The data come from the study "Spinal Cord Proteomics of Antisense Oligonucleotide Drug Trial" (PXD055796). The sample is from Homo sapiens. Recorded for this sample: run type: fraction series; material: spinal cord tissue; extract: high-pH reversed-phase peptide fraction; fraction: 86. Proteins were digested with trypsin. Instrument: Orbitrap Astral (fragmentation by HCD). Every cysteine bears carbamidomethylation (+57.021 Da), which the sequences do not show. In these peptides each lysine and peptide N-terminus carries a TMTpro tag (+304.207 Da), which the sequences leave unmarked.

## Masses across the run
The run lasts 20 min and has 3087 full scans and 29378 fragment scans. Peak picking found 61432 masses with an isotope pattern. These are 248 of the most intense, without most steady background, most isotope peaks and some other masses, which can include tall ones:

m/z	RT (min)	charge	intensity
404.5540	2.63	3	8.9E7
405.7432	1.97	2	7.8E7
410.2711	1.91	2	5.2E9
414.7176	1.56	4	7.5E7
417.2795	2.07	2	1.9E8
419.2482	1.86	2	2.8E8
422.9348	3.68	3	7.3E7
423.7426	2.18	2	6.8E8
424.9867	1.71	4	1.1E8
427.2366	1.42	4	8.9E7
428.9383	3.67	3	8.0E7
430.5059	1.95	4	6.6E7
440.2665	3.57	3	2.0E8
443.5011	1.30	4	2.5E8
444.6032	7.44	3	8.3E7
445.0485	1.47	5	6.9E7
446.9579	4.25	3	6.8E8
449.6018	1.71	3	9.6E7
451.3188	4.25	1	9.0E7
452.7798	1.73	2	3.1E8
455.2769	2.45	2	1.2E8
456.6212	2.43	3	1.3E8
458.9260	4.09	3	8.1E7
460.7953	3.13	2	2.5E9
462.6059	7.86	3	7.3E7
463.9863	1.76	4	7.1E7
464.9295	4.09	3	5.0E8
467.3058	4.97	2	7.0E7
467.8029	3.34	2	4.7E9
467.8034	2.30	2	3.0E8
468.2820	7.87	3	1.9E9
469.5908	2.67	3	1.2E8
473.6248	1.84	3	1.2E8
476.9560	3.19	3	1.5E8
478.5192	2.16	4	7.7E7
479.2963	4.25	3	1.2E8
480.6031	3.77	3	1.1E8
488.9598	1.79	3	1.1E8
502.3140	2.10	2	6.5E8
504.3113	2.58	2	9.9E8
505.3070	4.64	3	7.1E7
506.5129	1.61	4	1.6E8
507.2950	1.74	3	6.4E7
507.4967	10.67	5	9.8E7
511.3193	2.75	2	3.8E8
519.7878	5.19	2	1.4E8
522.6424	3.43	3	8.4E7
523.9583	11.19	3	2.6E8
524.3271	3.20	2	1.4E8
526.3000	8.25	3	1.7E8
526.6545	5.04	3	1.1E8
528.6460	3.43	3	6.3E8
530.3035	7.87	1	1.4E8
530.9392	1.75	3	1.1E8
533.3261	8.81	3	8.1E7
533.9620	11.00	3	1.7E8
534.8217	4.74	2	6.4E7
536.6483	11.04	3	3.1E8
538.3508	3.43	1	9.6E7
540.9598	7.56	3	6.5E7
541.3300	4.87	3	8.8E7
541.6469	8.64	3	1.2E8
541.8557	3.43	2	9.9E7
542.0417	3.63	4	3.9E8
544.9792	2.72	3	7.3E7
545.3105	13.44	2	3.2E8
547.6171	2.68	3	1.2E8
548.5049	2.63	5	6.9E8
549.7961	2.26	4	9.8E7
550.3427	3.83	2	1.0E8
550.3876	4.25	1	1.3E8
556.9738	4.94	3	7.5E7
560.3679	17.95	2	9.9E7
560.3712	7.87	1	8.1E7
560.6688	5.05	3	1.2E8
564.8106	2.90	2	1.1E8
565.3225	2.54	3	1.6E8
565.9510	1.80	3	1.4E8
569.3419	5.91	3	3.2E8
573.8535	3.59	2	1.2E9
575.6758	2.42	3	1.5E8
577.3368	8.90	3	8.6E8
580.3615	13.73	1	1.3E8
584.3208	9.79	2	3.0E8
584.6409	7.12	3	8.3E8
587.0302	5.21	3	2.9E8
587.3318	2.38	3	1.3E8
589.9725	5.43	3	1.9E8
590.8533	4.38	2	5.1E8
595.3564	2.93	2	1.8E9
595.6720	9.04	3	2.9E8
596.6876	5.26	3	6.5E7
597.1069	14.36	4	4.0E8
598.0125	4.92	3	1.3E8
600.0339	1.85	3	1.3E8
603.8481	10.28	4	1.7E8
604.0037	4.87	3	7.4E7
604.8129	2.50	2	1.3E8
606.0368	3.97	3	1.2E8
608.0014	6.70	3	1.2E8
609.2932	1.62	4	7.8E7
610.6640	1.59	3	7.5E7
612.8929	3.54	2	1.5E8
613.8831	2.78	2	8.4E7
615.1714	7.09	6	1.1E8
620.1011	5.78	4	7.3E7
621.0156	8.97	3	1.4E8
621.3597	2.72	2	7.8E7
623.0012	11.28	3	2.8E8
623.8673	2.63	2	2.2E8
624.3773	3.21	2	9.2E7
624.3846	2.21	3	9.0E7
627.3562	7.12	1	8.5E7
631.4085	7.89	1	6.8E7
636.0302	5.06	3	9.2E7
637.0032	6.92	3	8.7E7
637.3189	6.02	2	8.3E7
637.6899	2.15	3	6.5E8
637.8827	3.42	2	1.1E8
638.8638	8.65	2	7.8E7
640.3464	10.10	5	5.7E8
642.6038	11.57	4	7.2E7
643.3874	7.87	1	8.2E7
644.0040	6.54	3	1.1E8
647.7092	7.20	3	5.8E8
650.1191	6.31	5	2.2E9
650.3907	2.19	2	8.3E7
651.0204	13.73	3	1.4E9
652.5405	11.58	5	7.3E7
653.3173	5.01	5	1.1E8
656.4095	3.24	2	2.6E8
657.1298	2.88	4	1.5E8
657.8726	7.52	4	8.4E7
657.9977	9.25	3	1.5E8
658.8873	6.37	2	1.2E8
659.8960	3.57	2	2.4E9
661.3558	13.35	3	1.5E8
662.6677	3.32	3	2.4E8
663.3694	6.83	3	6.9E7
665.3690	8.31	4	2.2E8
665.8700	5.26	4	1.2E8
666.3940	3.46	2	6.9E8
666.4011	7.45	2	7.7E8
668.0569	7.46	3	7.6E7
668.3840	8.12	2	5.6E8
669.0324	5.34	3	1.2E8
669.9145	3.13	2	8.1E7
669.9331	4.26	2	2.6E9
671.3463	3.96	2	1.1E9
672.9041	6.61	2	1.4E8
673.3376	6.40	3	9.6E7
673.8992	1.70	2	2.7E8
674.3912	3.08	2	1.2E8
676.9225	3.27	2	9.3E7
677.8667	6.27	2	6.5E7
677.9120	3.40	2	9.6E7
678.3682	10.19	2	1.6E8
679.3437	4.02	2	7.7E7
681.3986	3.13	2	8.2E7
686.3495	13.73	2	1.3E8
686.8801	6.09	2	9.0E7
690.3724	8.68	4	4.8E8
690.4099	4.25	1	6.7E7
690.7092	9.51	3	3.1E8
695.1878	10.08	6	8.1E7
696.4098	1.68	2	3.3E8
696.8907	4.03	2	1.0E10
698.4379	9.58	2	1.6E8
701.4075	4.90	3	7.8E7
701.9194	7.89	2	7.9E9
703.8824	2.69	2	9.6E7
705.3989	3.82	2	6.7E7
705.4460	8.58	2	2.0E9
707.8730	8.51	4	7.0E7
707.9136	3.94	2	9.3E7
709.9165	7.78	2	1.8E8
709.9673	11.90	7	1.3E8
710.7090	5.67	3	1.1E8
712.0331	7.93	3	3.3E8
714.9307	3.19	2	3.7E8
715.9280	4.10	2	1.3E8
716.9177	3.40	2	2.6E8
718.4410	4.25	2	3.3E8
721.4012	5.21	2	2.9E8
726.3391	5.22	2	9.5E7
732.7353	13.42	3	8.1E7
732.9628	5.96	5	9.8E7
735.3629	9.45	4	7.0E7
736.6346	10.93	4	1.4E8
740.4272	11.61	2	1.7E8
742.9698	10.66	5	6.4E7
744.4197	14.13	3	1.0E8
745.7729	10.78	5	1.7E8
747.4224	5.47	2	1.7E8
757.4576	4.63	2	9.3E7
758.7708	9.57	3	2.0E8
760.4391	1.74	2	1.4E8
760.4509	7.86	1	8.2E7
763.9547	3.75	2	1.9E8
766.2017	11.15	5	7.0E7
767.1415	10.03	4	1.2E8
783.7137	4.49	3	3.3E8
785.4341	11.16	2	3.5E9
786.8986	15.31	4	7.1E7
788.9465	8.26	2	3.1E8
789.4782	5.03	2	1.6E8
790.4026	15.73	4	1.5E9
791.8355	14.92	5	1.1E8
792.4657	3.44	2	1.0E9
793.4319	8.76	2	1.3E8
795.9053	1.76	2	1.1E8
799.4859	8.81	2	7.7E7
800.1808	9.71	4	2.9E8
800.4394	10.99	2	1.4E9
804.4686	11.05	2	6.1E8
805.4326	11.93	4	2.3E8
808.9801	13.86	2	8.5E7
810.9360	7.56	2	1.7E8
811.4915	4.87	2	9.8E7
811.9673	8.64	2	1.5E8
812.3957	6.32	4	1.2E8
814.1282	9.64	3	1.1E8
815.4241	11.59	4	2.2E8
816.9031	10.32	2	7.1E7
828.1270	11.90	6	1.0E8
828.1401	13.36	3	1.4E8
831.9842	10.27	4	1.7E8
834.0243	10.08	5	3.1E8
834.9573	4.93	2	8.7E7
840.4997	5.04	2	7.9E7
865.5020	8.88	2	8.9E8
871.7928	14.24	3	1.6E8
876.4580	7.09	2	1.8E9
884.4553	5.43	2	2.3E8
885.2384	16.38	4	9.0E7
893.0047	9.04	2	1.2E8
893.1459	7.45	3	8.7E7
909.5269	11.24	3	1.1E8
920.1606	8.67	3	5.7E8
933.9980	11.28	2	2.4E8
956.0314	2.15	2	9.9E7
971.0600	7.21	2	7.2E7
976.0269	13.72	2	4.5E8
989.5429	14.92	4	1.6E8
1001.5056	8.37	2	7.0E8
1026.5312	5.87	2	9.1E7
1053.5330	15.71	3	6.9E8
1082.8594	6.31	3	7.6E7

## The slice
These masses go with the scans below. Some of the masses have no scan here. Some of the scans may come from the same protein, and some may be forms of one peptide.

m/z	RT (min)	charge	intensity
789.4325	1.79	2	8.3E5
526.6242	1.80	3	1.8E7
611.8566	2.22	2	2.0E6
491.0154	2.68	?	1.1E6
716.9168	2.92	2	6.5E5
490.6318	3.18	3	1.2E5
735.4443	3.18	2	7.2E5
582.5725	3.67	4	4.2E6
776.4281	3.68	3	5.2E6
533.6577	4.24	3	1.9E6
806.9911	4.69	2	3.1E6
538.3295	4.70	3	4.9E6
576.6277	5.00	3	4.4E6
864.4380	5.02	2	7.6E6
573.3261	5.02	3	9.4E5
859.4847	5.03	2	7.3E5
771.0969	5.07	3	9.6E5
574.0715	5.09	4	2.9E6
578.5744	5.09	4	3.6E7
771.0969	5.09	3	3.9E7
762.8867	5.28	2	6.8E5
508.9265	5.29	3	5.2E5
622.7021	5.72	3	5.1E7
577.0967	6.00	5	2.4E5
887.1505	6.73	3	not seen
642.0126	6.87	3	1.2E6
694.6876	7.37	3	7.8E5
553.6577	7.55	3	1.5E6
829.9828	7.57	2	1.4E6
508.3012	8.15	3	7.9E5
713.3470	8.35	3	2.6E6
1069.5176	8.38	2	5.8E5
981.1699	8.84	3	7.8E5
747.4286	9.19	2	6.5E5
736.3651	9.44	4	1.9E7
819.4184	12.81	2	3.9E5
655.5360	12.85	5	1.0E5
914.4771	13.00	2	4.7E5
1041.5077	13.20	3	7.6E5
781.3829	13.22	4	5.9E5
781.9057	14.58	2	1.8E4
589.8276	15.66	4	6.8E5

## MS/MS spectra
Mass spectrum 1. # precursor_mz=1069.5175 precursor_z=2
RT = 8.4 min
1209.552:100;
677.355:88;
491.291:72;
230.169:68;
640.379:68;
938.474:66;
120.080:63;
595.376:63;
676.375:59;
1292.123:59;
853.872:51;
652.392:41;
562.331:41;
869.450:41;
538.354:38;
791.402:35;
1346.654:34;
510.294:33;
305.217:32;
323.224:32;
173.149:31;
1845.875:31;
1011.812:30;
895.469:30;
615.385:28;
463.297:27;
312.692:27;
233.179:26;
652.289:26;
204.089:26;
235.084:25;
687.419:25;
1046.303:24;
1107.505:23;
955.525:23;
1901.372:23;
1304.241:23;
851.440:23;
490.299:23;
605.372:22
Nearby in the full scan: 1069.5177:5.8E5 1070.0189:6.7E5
What each peak is: b3 at 677.36; b1 at 491.29; b5 at 938.47; F immonium at 120.08; y3 at 595.38; y4 at 652.39; b2 at 562.33; y6 at 869.45; y2 at 538.35; b4 at 791.40; cleaved tag at 305.22; a1 at 463.30; y6-H2O at 851.44
Top candidate: WADNFMAEGCGGSK - 99%
Protein: Solute carrier family 35 member F6 (SLC35F6, Q8N357)

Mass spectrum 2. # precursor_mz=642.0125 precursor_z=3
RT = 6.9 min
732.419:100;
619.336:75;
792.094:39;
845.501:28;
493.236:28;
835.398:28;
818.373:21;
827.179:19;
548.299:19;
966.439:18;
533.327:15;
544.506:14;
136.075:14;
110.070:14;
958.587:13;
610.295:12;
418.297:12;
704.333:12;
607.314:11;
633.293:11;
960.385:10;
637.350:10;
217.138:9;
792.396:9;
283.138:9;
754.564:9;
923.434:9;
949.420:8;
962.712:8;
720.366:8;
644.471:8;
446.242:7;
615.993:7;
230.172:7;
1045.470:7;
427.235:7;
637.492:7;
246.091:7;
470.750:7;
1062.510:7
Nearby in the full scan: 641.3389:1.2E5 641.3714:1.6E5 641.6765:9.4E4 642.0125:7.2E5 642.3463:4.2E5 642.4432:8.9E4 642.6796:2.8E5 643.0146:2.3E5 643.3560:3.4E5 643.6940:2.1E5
What each peak is: b4 at 732.42; b3 at 619.34; b5 at 845.50; y5 at 493.24; y8 at 835.40; y8-NH3 at 818.37; b2 at 548.30; y9 at 966.44; b6 at 958.59; y7-NH3 at 704.33; y6-NH3 at 633.29; y9-NH3 at 949.42; int(MN) at 246.09
Top candidate: DQALILMNAR(cit)GSSSR - 90%
Protein: Utrophin (UTRN, P46939)

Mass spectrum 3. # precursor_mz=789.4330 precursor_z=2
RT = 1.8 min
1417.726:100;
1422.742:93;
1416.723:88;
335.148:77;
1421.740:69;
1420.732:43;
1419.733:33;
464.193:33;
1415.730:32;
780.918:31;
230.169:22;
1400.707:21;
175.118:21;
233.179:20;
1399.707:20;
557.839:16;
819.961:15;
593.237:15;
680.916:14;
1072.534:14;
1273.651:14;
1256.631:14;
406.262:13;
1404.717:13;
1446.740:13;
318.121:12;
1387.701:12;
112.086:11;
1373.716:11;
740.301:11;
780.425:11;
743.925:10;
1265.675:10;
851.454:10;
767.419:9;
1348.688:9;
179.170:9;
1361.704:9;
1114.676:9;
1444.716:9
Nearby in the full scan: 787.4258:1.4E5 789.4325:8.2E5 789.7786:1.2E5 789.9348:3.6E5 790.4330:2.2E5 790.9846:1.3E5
What each peak is: y2 at 335.15; y3 at 464.19; parent-NH3++ at 780.92; y1 at 175.12; b4++ at 557.84; y4 at 593.24; b1 at 406.26; y2-NH3 at 318.12; R-NH3 immonium at 112.09; y5 at 740.30; parent-H2O++ at 780.43; b4 at 1114.68
Top candidate: TKFEECR - 99%
Protein: Ran-specific GTPase-activating protein (RANBP1, P43487)

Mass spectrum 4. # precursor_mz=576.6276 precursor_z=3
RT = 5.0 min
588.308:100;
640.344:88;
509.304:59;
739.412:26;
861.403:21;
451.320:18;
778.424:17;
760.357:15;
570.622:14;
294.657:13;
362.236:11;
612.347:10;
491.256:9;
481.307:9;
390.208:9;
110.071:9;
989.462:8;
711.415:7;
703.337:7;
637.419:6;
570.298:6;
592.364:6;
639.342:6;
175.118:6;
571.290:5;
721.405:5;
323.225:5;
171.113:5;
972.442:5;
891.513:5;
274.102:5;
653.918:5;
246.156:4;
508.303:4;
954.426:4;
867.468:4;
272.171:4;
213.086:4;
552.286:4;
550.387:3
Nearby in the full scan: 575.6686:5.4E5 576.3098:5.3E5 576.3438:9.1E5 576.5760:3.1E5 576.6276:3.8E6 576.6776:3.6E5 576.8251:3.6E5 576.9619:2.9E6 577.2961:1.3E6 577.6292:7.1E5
What each peak is: y6 at 588.31; b3 at 640.34; b2 at 509.30; b4 at 739.41; y9 at 861.40; y8 at 760.36; parent-H2O+++ at 570.62; y6++ at 294.66; b1 at 362.24; a3 at 612.35; y5 at 491.26; a2 at 481.31; y4 at 390.21; y10 at 989.46; a4 at 711.42; y7 at 703.34; y6-H2O at 570.30; y1 at 175.12; b4-H2O at 721.41; y10-NH3 at 972.44; int(TGD) at 274.10; b5 at 867.47; int(DP) at 213.09
Top candidate: GFMVQTGDPTGTGR - 99%
Protein: Peptidyl-prolyl cis-trans isomerase-like 3 (PPIL3, Q9H2H8)

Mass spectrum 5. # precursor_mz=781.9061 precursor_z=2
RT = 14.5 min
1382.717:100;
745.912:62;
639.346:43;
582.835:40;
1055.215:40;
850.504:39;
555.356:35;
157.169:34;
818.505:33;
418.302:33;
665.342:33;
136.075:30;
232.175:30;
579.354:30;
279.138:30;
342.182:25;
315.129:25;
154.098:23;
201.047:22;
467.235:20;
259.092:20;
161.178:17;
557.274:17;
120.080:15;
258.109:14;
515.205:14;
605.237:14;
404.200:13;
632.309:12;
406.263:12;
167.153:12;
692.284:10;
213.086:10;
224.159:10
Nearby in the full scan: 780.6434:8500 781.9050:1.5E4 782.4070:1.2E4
What each peak is: nothing assigned
Top candidate: no reliable match

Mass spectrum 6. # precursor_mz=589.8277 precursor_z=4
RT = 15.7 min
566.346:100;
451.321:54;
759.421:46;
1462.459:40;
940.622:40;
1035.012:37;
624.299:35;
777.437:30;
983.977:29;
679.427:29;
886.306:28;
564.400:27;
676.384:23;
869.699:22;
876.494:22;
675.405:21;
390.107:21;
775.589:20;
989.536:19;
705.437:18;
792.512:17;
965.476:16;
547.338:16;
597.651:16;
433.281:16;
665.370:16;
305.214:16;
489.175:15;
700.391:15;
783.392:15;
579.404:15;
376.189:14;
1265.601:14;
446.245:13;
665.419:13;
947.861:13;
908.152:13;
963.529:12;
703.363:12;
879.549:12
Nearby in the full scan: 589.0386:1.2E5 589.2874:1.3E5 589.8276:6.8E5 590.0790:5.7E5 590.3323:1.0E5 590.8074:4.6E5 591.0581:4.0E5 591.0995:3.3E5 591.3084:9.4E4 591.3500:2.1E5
What each peak is: y2 at 566.35; y1 at 451.32; b4-H2O at 759.42; b4 at 777.44; y3 at 679.43; b3 at 676.38; b5 at 876.49; int(CND) at 390.11; y4 at 792.51; b2 at 547.34; cleaved tag at 305.21; int(VCND) at 489.18; b8 at 1265.60; y5 at 879.55
Top candidate: ELETVCNDVLSLLDK - 99%
Protein: 14-3-3 protein eta (YWHAH, Q04917)

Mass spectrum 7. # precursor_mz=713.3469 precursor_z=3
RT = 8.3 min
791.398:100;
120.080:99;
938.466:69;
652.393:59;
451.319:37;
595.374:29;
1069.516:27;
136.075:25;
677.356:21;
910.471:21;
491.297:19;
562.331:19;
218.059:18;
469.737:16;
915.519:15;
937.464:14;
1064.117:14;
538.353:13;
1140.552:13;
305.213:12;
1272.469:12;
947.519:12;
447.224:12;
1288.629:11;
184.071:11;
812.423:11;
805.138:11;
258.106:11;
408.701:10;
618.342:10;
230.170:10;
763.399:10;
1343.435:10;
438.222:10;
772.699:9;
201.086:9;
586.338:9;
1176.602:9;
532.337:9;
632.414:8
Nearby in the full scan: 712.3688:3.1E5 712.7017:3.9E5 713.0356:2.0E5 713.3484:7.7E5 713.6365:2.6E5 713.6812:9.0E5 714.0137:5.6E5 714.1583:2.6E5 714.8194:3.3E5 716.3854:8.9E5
Same neutral mass as scan 1, in a different charge state and at about the same time. Shared peaks include scan 1's b1, b2, b3, b4, b5, y2, y3 and y4.
What each peak is: b4 at 791.40; F immonium at 120.08; b5 at 938.47; y4 at 652.39; y1 at 451.32; y3 at 595.37; b6 at 1069.52; b3 at 677.36; a5 at 910.47; b1 at 491.30; b2 at 562.33; int(GC) at 218.06; y2 at 538.35; b7 at 1140.55; cleaved tag at 305.21; y5 at 812.42; int(AEG) at 258.11; int(AE) at 201.09
Top candidate: WADNFMAEGCGGSK - 99%
Protein: Solute carrier family 35 member F6 (SLC35F6, Q8N357)

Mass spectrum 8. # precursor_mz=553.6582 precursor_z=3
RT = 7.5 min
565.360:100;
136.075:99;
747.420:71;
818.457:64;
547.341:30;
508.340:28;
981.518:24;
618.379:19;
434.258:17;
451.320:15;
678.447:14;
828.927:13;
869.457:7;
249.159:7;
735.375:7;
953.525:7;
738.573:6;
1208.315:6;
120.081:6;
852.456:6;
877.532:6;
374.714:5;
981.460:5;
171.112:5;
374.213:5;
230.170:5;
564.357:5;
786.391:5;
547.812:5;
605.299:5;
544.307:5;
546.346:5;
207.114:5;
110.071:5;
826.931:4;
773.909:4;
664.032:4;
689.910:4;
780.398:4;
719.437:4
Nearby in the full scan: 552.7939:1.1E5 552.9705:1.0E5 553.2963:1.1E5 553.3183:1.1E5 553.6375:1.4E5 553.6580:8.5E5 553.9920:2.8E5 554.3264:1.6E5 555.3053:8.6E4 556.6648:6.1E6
What each peak is: y3 at 565.36; Y immonium at 136.08; b4 at 747.42; b5 at 818.46; b2 at 547.34; y2 at 508.34; b6 at 981.52; b3 at 618.38; b1 at 434.26; y1 at 451.32; y4 at 678.45; a6 at 953.53; int(LG) at 171.11; y8-H2O++ at 547.81
Top candidate: EIAEAYLGGK - 99%
Protein: Heat shock-related 70 kDa protein 2 (HSPA2, P54652)

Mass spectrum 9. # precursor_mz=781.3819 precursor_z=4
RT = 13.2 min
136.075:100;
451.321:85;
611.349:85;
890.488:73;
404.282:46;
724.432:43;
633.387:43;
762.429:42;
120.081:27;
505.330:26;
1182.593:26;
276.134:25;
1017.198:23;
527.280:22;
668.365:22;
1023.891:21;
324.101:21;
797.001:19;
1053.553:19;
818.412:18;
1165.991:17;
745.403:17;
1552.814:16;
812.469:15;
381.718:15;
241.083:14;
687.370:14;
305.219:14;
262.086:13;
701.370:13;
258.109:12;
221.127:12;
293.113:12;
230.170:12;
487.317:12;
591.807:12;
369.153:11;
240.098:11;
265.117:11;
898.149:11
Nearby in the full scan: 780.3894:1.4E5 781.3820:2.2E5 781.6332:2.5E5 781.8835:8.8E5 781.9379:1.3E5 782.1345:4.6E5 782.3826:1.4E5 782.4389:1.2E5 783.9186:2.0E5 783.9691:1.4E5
What each peak is: Y immonium at 136.08; y1 at 451.32; y2 at 611.35; b5 at 890.49; b1 at 404.28; y3 at 724.43; b3 at 633.39; b4 at 762.43; F immonium at 120.08; b2 at 505.33; b7 at 1182.59; int(FQ) at 276.13; int(YC) at 324.10; b6 at 1053.55; b4-NH3 at 745.40; int(QE) at 258.11; int(YE) at 293.11; b2-H2O at 487.32; int(QE-H2O) at 240.10; int(YE-CO) at 265.12
Top candidate: VTQEQYELYCEMGSTFQLCK - 99%
Protein: E3 ubiquitin-protein ligase CBL (CBL, P22681) (or a close relative)

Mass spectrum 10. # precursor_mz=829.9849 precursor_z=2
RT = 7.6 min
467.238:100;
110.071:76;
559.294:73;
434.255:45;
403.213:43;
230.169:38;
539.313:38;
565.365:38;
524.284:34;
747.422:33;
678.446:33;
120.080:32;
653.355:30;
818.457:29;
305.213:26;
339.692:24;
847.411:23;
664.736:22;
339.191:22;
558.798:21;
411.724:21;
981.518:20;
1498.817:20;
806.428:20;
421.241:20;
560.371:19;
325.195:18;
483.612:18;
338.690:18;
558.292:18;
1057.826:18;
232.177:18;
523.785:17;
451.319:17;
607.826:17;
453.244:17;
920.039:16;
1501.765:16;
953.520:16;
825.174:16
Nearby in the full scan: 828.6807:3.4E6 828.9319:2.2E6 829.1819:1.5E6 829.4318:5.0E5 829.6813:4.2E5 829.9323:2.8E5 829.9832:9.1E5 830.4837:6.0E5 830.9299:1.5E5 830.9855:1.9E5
The same neutral mass as scan 8, at another charge and at about the same time. Recurring here: scan 8's b1, b4, b5, b6, y1, y3 and y4.
What each peak is: b1 at 434.26; y3 at 565.37; b4 at 747.42; y4 at 678.45; b5 at 818.46; cleaved tag at 305.21; b6 at 981.52; y1 at 451.32; a6 at 953.52
Top candidate: EIAEAYLGGK - 99%
Protein: Heat shock-related 70 kDa protein 2 (HSPA2, P54652)

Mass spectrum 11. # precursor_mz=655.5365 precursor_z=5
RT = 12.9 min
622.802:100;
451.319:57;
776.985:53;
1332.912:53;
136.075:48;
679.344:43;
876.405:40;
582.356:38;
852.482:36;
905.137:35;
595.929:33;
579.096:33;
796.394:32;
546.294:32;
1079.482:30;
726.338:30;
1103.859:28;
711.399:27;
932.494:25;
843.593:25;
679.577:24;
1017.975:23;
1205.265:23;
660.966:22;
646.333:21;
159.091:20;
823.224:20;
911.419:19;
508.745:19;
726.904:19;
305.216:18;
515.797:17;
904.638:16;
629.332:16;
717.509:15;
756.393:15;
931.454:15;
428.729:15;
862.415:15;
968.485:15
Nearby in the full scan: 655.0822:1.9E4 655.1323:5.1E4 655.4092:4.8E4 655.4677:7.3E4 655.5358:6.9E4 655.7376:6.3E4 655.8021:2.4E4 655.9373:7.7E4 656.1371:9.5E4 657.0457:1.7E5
What each peak is: b9++ at 622.80; y1 at 451.32; Y immonium at 136.08; b10++ at 679.34; b13++ at 876.41; y2 at 582.36; b12++ at 796.39; y3 at 711.40; b7++ at 508.75; cleaved tag at 305.22; b6++ at 428.73
Top candidate: TAANGHCIDIYACALDQTGLLEMK - 90%
Protein: Protein transport protein Sec23B (SEC23B, Q15437)

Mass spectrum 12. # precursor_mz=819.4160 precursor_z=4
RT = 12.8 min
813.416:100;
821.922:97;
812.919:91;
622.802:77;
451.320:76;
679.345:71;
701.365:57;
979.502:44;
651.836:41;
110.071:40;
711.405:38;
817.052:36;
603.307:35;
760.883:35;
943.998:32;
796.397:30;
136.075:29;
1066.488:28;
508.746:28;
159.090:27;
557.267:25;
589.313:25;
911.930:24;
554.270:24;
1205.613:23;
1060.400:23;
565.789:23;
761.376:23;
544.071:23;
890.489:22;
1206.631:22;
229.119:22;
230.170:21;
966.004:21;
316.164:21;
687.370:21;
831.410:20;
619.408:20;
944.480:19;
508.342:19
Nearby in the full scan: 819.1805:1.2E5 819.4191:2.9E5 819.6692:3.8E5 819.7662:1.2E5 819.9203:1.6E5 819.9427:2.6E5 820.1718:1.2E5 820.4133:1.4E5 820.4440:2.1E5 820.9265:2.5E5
What each peak is: b9++ at 622.80; y1 at 451.32; b10++ at 679.35; H immonium at 110.07; y3 at 711.41; b11++ at 760.88; b12++ at 796.40; Y immonium at 136.08; b7++ at 508.75; b14++ at 911.93
Top candidate: TAANGHCIDIYACALDQTGLLEMK with an M+1 precursor - 45%; TAANGHCIDIYACALDQ(deam)TGLLEMK - 40%
Protein: Protein transport protein Sec23B (SEC23B, Q15437)

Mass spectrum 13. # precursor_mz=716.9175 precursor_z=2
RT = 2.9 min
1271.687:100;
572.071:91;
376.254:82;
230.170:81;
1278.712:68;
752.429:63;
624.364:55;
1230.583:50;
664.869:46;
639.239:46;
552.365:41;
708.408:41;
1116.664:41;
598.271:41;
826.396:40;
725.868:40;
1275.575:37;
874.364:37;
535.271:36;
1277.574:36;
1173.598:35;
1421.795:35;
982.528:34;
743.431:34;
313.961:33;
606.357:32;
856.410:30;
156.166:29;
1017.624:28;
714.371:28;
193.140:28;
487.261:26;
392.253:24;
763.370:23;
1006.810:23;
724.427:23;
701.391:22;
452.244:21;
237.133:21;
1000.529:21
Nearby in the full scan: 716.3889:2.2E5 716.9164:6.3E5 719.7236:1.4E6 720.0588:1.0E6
What each peak is: b1 at 376.25; b4 at 752.43; b3 at 624.36; y2 at 552.37; parent-NH3++ at 708.41; b6 at 982.53; b3-H2O at 606.36
Top candidate: ATFQETK - 95%
Protein: Integrin alpha-X (ITGAX, P20702)

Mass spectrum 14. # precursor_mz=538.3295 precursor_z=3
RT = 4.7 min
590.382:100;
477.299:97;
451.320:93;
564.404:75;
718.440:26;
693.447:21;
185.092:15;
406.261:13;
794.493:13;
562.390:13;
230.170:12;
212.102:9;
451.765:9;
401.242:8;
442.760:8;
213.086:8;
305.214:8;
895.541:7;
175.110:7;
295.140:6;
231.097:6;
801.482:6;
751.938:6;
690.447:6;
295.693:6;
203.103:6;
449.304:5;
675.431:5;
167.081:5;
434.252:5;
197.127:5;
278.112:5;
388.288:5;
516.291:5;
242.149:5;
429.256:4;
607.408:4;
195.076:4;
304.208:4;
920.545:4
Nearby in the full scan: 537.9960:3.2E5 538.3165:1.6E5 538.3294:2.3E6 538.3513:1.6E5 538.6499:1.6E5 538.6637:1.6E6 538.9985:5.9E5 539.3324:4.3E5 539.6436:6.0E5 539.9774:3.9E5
What each peak is: b3 at 590.38; b2 at 477.30; y1 at 451.32; y2 at 564.40; b4 at 718.44; y3 at 693.45; int(TT-H2O) at 185.09; b1 at 406.26; y4 at 794.49; a3 at 562.39; int(TE-H2O) at 213.09; cleaved tag at 305.21; y5 at 895.54; int(TE) at 231.10; b5-H2O at 801.48; a4 at 690.45; int(TT) at 203.10; a2 at 449.30; y3-H2O at 675.43; int(IQ) at 242.15
Top candidate: TAIQTTEIK - 99%
Protein: Utrophin (UTRN, P46939)

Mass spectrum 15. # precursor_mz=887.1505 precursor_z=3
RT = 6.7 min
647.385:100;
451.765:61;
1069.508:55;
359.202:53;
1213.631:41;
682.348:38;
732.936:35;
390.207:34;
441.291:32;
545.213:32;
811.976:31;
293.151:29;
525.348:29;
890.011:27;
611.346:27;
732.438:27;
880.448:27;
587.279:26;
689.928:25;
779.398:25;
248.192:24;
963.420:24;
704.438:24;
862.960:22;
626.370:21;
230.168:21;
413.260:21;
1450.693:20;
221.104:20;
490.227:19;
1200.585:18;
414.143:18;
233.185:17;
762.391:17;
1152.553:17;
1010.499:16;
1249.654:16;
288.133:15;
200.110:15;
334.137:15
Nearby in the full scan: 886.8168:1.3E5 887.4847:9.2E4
What each peak is: b7++ at 647.39; y3 at 359.20; y6 at 682.35; b9++ iso1 at 732.94; y7++ at 390.21; b3++ at 441.29; y5++ at 293.15; b11++ at 890.01; b9++ at 732.44; y8 at 880.45; y7 at 779.40; y7-NH3 at 762.39
Top candidate: KGSPVSEIGWETPPPESPR with an M+1 precursor - 90%
Protein: Beta-1-syntrophin (SNTB1, Q13884)

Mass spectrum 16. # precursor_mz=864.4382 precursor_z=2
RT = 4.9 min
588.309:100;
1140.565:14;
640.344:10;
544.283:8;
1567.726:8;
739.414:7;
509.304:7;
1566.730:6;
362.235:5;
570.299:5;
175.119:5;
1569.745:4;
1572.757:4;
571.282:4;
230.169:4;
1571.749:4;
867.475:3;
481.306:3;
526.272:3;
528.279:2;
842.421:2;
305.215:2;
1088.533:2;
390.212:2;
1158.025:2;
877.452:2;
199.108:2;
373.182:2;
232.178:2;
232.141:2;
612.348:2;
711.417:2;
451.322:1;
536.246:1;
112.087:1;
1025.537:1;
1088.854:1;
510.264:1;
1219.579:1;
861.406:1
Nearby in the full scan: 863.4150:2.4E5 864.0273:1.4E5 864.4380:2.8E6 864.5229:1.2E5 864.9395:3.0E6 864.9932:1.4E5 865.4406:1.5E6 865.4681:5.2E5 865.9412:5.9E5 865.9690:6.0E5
Same neutral mass as scan 4, in a different charge state and at about the same time. Recurring here: scan 4's b2, b3, b4, b5, y1, y4, y6 and y9.
What each peak is: y6 at 588.31; b8 at 1140.57; b3 at 640.34; b4 at 739.41; b2 at 509.30; b1 at 362.24; y6-H2O at 570.30; y1 at 175.12; y6-NH3 at 571.28; b5 at 867.48; a2 at 481.31; cleaved tag at 305.22; y11 at 1088.53; y4 at 390.21; int(PT) at 199.11; y4-NH3 at 373.18; y2 at 232.14; a3 at 612.35; a4 at 711.42; R-NH3 immonium at 112.09; b7 at 1025.54; y12 at 1219.58; y9 at 861.41
Top candidate: GFMVQTGDPTGTGR - 99%
Protein: Peptidyl-prolyl cis-trans isomerase-like 3 (PPIL3, Q9H2H8)

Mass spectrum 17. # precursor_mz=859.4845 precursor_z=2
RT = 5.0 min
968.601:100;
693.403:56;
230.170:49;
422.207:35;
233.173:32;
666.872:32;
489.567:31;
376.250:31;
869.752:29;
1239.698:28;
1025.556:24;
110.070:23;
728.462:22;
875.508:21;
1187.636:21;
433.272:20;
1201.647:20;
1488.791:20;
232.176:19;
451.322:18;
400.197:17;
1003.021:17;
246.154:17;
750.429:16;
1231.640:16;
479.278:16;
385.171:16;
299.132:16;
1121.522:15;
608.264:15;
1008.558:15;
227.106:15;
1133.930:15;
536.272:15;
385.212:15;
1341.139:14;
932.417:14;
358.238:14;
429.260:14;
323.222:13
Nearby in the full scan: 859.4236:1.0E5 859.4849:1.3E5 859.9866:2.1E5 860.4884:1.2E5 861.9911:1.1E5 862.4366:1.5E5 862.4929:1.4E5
What each peak is: b4 at 693.40; y8 at 1239.70; y6 at 1025.56; b6-H2O at 875.51; y1 at 451.32; b2 at 479.28; b7 at 1008.56
Top candidate: SSTITVDQMK - 90%
Protein: Programmed cell death protein 4 (PDCD4, Q53EL6)

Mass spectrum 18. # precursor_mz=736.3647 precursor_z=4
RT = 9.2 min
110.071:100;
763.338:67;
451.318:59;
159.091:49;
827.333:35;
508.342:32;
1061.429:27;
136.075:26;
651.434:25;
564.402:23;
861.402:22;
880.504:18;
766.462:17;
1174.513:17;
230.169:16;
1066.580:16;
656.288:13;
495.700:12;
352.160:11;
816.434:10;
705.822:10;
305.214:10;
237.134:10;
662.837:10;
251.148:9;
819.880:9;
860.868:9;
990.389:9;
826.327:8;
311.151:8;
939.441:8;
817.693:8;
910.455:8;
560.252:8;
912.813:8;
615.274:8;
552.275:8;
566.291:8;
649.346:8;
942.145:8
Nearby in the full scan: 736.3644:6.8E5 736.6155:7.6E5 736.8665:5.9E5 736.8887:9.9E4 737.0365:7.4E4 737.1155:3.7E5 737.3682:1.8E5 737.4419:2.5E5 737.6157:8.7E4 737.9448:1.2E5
What each peak is: nothing assigned
Top candidate: no confident match

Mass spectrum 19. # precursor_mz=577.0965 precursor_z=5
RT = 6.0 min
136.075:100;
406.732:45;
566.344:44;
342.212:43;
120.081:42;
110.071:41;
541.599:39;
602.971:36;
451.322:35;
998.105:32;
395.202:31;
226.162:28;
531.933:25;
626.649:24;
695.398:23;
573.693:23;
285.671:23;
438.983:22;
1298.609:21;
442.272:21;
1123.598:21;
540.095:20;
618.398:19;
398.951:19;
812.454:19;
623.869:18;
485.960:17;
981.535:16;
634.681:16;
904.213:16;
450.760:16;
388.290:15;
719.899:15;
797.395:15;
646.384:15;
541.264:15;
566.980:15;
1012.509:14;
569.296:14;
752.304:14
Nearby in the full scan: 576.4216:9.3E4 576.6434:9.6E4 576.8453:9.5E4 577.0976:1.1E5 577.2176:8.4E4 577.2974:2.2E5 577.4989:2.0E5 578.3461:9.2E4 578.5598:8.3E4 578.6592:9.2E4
What each peak is: Y immonium at 136.08; b4++ at 406.73; y2 at 566.34; b3++ at 342.21; F immonium at 120.08; H immonium at 110.07; y1 at 451.32; y1++ at 226.16; y3 at 695.40; parent-NH3^5 at 573.69; b2++ at 285.67; b1 at 442.27; b4 at 812.45; b11+++ at 541.26; b15++ at 1012.51
Top candidate: HQLEMPGHYSHLAAFYEDK - 99%
Protein: DENN domain-containing protein 11 (DENND11, A4D1U4)

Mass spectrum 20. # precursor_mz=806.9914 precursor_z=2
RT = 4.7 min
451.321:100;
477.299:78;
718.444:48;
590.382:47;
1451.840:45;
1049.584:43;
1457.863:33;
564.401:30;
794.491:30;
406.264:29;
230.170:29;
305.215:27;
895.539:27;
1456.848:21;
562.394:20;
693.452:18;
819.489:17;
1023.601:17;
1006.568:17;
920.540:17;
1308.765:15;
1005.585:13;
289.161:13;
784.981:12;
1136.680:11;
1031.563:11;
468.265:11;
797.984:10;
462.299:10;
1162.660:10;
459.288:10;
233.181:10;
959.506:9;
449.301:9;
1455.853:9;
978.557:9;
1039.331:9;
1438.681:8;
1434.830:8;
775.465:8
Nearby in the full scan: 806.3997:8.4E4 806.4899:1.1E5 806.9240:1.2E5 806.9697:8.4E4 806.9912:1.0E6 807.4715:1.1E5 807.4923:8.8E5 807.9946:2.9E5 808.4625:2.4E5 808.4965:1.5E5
Same neutral mass as scan 14, in a different charge state and at about the same time. Recurring here: scan 14's b2, b3, b4, y1, y2, y3, y4 and y5.
What each peak is: y1 at 451.32; b2 at 477.30; b4 at 718.44; b3 at 590.38; b7 at 1049.58; y2 at 564.40; y4 at 794.49; b1 at 406.26; cleaved tag at 305.22; y5 at 895.54; a3 at 562.39; y3 at 693.45; b5 at 819.49; y6 at 1023.60; y6-NH3 at 1006.57; b6 at 920.54; y6-H2O at 1005.59; y7 at 1136.68; b7-H2O at 1031.56; parent-H2O++ at 797.98; b8 at 1162.66; b2-H2O at 459.29; a2 at 449.30
Top candidate: TAIQTTEIK - 99%
Protein: Utrophin (UTRN, P46939)

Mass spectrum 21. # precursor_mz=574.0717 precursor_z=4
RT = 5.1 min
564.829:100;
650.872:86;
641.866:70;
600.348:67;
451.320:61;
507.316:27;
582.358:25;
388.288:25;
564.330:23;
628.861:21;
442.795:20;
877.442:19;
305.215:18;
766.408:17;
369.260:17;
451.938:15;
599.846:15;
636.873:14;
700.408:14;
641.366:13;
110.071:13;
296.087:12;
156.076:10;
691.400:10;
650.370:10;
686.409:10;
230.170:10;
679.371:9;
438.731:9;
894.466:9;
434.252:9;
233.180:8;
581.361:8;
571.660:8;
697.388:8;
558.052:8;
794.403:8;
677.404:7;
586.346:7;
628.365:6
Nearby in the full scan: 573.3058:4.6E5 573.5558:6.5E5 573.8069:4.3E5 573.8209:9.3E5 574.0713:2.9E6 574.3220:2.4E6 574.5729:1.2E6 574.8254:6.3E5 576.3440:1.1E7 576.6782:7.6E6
What each peak is: b4++ at 564.83; b6++ at 650.87; b6-H2O++ at 641.87; b5++ at 600.35; y1 at 451.32; b3++ at 507.32; y2 at 582.36; b2++ at 442.80; y5-NH3 at 877.44; cleaved tag at 305.22; y4 at 766.41; b1++ at 369.26; b7++ at 700.41; b7-H2O++ at 691.40; y3-H2O at 679.37; y5-H2O++ at 438.73; y5 at 894.47; y3 at 697.39
Top candidate: KFEDATVQS(-h2o)DMK - 65%; KFEDATVQSD(-h2o)MK - 25%
Protein: Heat shock-related 70 kDa protein 2 (HSPA2, P54652)

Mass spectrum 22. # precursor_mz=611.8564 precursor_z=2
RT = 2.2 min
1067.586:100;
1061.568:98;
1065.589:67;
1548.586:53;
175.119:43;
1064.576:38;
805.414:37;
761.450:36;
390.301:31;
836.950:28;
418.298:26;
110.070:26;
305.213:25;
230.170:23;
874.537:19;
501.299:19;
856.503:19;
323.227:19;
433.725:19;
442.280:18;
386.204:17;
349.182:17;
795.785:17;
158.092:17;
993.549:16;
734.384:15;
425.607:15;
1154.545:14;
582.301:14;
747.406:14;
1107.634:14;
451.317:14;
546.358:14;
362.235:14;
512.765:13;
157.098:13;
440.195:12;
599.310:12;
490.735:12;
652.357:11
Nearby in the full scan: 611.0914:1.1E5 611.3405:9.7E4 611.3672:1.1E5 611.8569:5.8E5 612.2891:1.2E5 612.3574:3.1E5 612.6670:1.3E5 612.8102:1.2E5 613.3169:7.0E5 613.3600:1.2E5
What each peak is: y1 at 175.12; y8 at 805.41; b5 at 761.45; a1 at 390.30; b1 at 418.30; cleaved tag at 305.21; b6 at 874.54; int(GSQL) at 386.20; y3 at 349.18; y1-NH3 at 158.09; y7 at 734.38; b3 at 546.36
Top candidate: IAGSQLSSR - 99%
Protein: Integrin alpha-X (ITGAX, P20702)

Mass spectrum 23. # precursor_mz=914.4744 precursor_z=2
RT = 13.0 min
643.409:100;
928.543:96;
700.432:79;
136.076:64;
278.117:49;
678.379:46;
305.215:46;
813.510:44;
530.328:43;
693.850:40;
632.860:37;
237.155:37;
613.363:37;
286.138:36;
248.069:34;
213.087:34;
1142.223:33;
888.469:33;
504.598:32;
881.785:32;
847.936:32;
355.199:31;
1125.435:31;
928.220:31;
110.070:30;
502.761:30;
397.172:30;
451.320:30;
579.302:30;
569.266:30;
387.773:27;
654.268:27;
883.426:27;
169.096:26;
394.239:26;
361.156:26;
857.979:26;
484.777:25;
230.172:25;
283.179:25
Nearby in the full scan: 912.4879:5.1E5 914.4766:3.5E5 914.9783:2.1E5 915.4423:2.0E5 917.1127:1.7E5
What each peak is: b4 at 643.41; b7 at 928.54; b5 at 700.43; Y immonium at 136.08; y2 at 278.12; cleaved tag at 305.22; b6 at 813.51; b3 at 530.33; int(GID) at 286.14
Top candidate: GPAIGIDLGTTYSCV - 70%
Protein: Heat shock-related 70 kDa protein 2 (HSPA2, P54652), if the peptide is right

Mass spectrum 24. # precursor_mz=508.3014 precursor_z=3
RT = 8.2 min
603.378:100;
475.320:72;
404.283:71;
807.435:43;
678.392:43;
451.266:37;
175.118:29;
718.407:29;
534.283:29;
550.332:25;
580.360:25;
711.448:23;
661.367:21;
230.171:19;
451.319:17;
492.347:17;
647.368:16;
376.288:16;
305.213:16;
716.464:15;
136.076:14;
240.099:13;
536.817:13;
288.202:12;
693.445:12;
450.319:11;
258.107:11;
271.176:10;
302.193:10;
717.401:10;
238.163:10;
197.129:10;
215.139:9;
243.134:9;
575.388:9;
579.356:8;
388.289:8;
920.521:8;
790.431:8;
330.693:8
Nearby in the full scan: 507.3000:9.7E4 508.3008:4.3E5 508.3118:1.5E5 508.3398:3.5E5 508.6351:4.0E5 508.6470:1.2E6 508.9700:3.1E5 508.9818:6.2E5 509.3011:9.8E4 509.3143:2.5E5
What each peak is: b3 at 603.38; b2 at 475.32; b1 at 404.28; y6 at 807.44; y5 at 678.39; y3 at 451.27; y1 at 175.12; y4 at 550.33; y5-NH3 at 661.37; a1 at 376.29; cleaved tag at 305.21; b4 at 716.46; Y immonium at 136.08; int(EQ-H2O) at 240.10; y2 at 288.20; int(EQ) at 258.11; y2-NH3 at 271.18; int(LE-CO) at 215.14; int(LE) at 243.13; a3 at 575.39; y7 at 920.52
Top candidate: VAQLEQVYIR - 99%
Protein: Small nuclear ribonucleoprotein Sm D3 (SNRPD3, P62318)

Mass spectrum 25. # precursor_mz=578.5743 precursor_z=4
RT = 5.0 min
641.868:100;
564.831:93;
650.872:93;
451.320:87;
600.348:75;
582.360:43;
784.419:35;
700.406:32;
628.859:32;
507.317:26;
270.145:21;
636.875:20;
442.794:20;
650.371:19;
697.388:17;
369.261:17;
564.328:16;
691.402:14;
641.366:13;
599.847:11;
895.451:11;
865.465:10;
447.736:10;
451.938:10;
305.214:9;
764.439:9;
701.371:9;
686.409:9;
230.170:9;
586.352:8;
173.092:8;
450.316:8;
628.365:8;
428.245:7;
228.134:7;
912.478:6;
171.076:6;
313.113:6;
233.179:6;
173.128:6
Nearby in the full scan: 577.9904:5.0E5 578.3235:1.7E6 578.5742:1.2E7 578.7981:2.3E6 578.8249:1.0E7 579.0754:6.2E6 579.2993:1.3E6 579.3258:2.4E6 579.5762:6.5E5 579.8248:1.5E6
What each peak is: b6-H2O++ at 641.87; b4++ at 564.83; b6++ at 650.87; y1 at 451.32; b5++ at 600.35; y2 at 582.36; y4 at 784.42; b7++ at 700.41; b3++ at 507.32; b2++ at 442.79; y3 at 697.39; b1++ at 369.26; b7-H2O++ at 691.40; y5-NH3 at 895.45; b10++ at 865.47; y5-H2O++ at 447.74; cleaved tag at 305.21; b8++ at 764.44; int(AT) at 173.09; int(VQ) at 228.13; y5 at 912.48
Top candidate: KFEDATVQSDMK - 99%
Protein: Heat shock-related 70 kDa protein 2 (HSPA2, P54652)

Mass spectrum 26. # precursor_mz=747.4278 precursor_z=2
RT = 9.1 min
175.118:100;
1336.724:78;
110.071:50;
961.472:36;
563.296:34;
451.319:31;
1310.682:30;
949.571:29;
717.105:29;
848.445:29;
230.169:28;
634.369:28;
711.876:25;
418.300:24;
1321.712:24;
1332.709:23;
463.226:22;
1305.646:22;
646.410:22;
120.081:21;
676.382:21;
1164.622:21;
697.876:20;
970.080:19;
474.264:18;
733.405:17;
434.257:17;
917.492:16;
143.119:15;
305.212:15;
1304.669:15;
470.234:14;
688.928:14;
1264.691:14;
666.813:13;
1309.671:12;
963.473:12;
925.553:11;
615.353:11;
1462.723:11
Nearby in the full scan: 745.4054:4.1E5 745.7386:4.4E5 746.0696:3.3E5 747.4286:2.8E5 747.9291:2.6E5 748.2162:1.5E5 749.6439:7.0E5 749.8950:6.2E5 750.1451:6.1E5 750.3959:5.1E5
What each peak is: y1 at 175.12; y8 at 848.45; b1 at 418.30; b3 at 646.41; y4 at 474.26; cleaved tag at 305.21; y9 at 963.47
Top candidate: LLDSSSILADR - 99%
Protein: Protein transport protein Sec23B (SEC23B, Q15437) (or a close relative)

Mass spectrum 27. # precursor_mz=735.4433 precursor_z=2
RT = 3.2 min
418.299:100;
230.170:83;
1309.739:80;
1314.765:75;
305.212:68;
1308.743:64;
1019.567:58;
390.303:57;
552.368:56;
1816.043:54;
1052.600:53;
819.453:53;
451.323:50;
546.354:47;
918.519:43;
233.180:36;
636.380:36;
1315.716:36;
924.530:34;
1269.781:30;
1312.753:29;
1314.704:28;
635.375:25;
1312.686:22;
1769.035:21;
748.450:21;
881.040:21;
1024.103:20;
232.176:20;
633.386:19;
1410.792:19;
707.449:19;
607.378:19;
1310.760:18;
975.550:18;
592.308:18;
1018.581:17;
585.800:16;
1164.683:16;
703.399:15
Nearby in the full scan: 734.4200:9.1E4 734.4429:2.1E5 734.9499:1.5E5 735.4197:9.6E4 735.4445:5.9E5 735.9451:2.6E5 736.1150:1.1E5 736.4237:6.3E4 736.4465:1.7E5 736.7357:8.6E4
What each peak is: b1 at 418.30; cleaved tag at 305.21; b7 at 1019.57; a1 at 390.30; y2 at 552.37; y7 at 1052.60; b5 at 819.45; y1 at 451.32; b2 at 546.35; b6 at 918.52; y6 at 924.53; b3 at 633.39
Top candidate: LQSGEVTK - 99%
Protein: Putative monooxygenase p33MONOX (KIAA1191, Q96A73)

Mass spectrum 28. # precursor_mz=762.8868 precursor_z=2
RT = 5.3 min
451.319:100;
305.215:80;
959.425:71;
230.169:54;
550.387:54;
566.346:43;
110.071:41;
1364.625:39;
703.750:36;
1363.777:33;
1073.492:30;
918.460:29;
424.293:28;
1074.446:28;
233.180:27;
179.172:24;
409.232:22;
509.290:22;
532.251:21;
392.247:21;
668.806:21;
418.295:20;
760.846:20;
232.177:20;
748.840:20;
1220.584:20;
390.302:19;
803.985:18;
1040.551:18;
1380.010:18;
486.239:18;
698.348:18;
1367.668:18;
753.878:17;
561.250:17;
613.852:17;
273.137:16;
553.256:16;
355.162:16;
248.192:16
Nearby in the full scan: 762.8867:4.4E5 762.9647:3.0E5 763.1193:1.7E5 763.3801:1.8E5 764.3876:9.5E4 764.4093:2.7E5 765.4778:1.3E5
What each peak is: y1 at 451.32; cleaved tag at 305.22; b5 at 959.43; y2 at 566.35; y6 at 1073.49; b6 at 1074.45; parent-H2O++ at 753.88
Top candidate: FCEAM(ox)DK - 95%
Protein: 1-phosphatidylinositol 3-phosphate 5-kinase (PIKFYVE, Q9Y2I7)

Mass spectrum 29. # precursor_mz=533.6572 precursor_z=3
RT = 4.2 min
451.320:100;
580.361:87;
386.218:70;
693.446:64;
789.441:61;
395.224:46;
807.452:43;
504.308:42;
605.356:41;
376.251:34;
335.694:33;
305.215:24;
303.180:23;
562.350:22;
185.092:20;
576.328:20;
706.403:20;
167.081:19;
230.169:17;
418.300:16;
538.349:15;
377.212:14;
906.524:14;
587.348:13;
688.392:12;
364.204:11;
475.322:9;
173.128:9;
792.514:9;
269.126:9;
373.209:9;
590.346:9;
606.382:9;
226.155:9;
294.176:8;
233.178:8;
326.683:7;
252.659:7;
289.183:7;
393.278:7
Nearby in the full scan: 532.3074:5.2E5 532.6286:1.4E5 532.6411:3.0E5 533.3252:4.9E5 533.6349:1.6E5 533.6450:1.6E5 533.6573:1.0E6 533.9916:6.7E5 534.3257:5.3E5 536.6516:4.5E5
What each peak is: y1 at 451.32; y2 at 580.36; y3 at 693.45; b5-H2O at 789.44; b5 at 807.45; b2 at 504.31; b3 at 605.36; b1 at 376.25; cleaved tag at 305.22; y2-H2O at 562.35; b4 at 706.40; b6 at 906.52; b3-H2O at 587.35; b4-H2O at 688.39; y4 at 792.51
Top candidate: AQTTTVLEK - 99%
Protein: Integrin alpha-X (ITGAX, P20702)

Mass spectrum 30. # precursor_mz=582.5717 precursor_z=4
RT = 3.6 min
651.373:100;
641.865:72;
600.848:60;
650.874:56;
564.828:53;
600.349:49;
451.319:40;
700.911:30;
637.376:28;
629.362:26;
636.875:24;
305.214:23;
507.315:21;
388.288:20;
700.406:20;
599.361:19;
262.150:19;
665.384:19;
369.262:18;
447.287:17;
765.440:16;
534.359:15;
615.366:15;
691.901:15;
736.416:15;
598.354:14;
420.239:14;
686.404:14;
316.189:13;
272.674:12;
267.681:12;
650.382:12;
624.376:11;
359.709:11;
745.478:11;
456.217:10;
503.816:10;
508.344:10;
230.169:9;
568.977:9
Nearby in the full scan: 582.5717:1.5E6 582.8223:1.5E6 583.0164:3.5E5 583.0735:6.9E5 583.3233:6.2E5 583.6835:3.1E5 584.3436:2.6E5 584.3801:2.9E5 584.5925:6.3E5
Relative to scan 25, the neutral mass is about 15.99 Da heavier. Recurring here: scan 25's b1++, b3++, b4++, b5++, b6++, b7++ and y1. Moved by the same mass: scan 25's y2 to 598.35.
What each peak is: b6-H2O++ at 641.87; b5++ iso1 at 600.85; b6++ at 650.87; b4++ at 564.83; b5++ at 600.35; y1 at 451.32; b7++ iso1 at 700.91; cleaved tag at 305.21; b3++ at 507.32; b7++ at 700.41; b1++ at 369.26; y2-CH4SO at 534.36; y4-CH4SO at 736.42; y2 at 598.35
Top candidate: KFEDATVQSDM(ox)K - 99%
Protein: Heat shock-related 70 kDa protein 2 (HSPA2, P54652)

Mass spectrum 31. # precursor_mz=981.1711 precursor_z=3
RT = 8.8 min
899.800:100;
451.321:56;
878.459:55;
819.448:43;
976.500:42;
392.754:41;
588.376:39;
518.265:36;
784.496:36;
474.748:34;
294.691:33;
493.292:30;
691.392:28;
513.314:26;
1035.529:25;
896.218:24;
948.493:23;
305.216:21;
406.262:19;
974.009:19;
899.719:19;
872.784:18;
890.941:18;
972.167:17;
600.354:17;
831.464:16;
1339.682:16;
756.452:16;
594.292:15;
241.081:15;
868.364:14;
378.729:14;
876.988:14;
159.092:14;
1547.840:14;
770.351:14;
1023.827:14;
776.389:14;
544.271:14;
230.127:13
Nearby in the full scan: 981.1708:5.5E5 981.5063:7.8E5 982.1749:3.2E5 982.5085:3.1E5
What each peak is: y1 at 451.32; b5 at 819.45; y4++ at 392.75; y2 at 588.38; y4 at 784.50; y2++ at 294.69; b2 at 493.29; b4 at 691.39; b7 at 1035.53; b6 at 948.49; cleaved tag at 305.22; b1 at 406.26; W immonium at 159.09
Top candidate: TSPTQESCTVGVWAAYDPVHK - 90%
Protein: Zinc finger FYVE domain-containing protein 1 (ZFYVE1, Q9HBF4)

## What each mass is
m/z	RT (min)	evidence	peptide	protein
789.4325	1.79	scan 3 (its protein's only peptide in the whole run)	TKFEECR	RANBP1 (rests on one peptide)
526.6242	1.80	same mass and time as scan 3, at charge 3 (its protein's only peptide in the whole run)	TKFEECR	RANBP1 (rests on one peptide)
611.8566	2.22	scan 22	IAGSQLSSR	ITGAX
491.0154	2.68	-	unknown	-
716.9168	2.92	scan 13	ATFQETK	ITGAX
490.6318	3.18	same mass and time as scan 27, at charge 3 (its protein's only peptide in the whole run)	LQSGEVTK	KIAA1191 (rests on one peptide)
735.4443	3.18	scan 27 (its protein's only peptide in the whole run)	LQSGEVTK	KIAA1191 (rests on one peptide)
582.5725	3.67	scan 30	KFEDATVQSDM(ox)K	HSPA2
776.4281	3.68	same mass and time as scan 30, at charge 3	KFEDATVQSDM(ox)K	HSPA2
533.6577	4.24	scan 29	AQTTTVLEK	ITGAX
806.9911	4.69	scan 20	TAIQTTEIK	UTRN
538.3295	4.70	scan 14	TAIQTTEIK	UTRN
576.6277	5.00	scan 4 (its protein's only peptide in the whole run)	GFMVQTGDPTGTGR	PPIL3 (rests on one peptide)
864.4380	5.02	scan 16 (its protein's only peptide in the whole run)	GFMVQTGDPTGTGR	PPIL3 (rests on one peptide)
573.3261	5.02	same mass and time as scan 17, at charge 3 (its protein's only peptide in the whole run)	SSTITVDQMK	PDCD4 (rests on one peptide)
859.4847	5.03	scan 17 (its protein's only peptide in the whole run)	SSTITVDQMK	PDCD4 (rests on one peptide)
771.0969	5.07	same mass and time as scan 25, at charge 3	KFEDATVQSDMK	HSPA2
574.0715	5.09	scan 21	KFEDATVQS(-h2o)DMK (site uncertain)	HSPA2
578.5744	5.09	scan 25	KFEDATVQSDMK	HSPA2
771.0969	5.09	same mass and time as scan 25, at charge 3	KFEDATVQSDMK	HSPA2
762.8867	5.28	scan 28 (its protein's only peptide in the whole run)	FCEAM(ox)DK	PIKFYVE (rests on one peptide)
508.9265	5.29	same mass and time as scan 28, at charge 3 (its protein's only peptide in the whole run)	FCEAM(ox)DK	PIKFYVE (rests on one peptide)
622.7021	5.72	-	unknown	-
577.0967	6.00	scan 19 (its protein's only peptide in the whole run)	HQLEMPGHYSHLAAFYEDK	DENND11 (rests on one peptide)
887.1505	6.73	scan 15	KGSPVSEIGWETPPPESPR with an M+1 precursor	SNTB1
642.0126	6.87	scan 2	DQALILMNAR(cit)GSSSR	UTRN
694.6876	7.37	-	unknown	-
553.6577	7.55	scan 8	EIAEAYLGGK	HSPA2
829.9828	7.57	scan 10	EIAEAYLGGK	HSPA2
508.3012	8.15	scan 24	VAQLEQVYIR	SNRPD3
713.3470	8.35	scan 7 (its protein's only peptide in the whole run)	WADNFMAEGCGGSK	SLC35F6 (rests on one peptide)
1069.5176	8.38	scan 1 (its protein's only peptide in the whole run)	WADNFMAEGCGGSK	SLC35F6 (rests on one peptide)
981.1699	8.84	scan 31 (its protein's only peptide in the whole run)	TSPTQESCTVGVWAAYDPVHK	ZFYVE1 (rests on one peptide)
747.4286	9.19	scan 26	LLDSSSILADR	SEC23B (or a close relative)
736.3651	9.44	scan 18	unknown	-
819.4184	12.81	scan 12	TAANGHCIDIYACALDQTGLLEMK with an M+1 precursor (uncertain)	SEC23B
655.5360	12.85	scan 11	TAANGHCIDIYACALDQTGLLEMK	SEC23B
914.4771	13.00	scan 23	GPAIGIDLGTTYSCV (uncertain)	HSPA2, if the peptide is right
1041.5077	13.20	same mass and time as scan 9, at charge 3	VTQEQYELYCEMGSTFQLCK	CBL (or a close relative)
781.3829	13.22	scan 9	VTQEQYELYCEMGSTFQLCK	CBL (or a close relative)
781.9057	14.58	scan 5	unknown	-
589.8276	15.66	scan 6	ELETVCNDVLSLLDK	YWHAH

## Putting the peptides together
- Scans 2, 14 and 20: 2 peptides of Utrophin (UTRN, P46939). These scans cover residues 708-716 and 1709-1723 of its 3433 residues.
- Scans 8, 10, 21, 25 and 30: 2 peptides of Heat shock-related 70 kDa protein 2 (HSPA2, P54652). These scans cover residues 78-89 and 130-139 of its 639 residues. Scan 23 may belong here too.
- Scans 11, 12 and 26: 2 peptides of Protein transport protein Sec23B (SEC23B, Q15437). These scans cover residues 340-363 and 638-648 of its 767 residues. 1 of the peptides could also come from a close relative.
- Scans 13, 22 and 29: 3 peptides of Integrin alpha-X (ITGAX, P20702). These scans cover residues 572-580, 690-696 and 1091-1099 of its 1163 residues.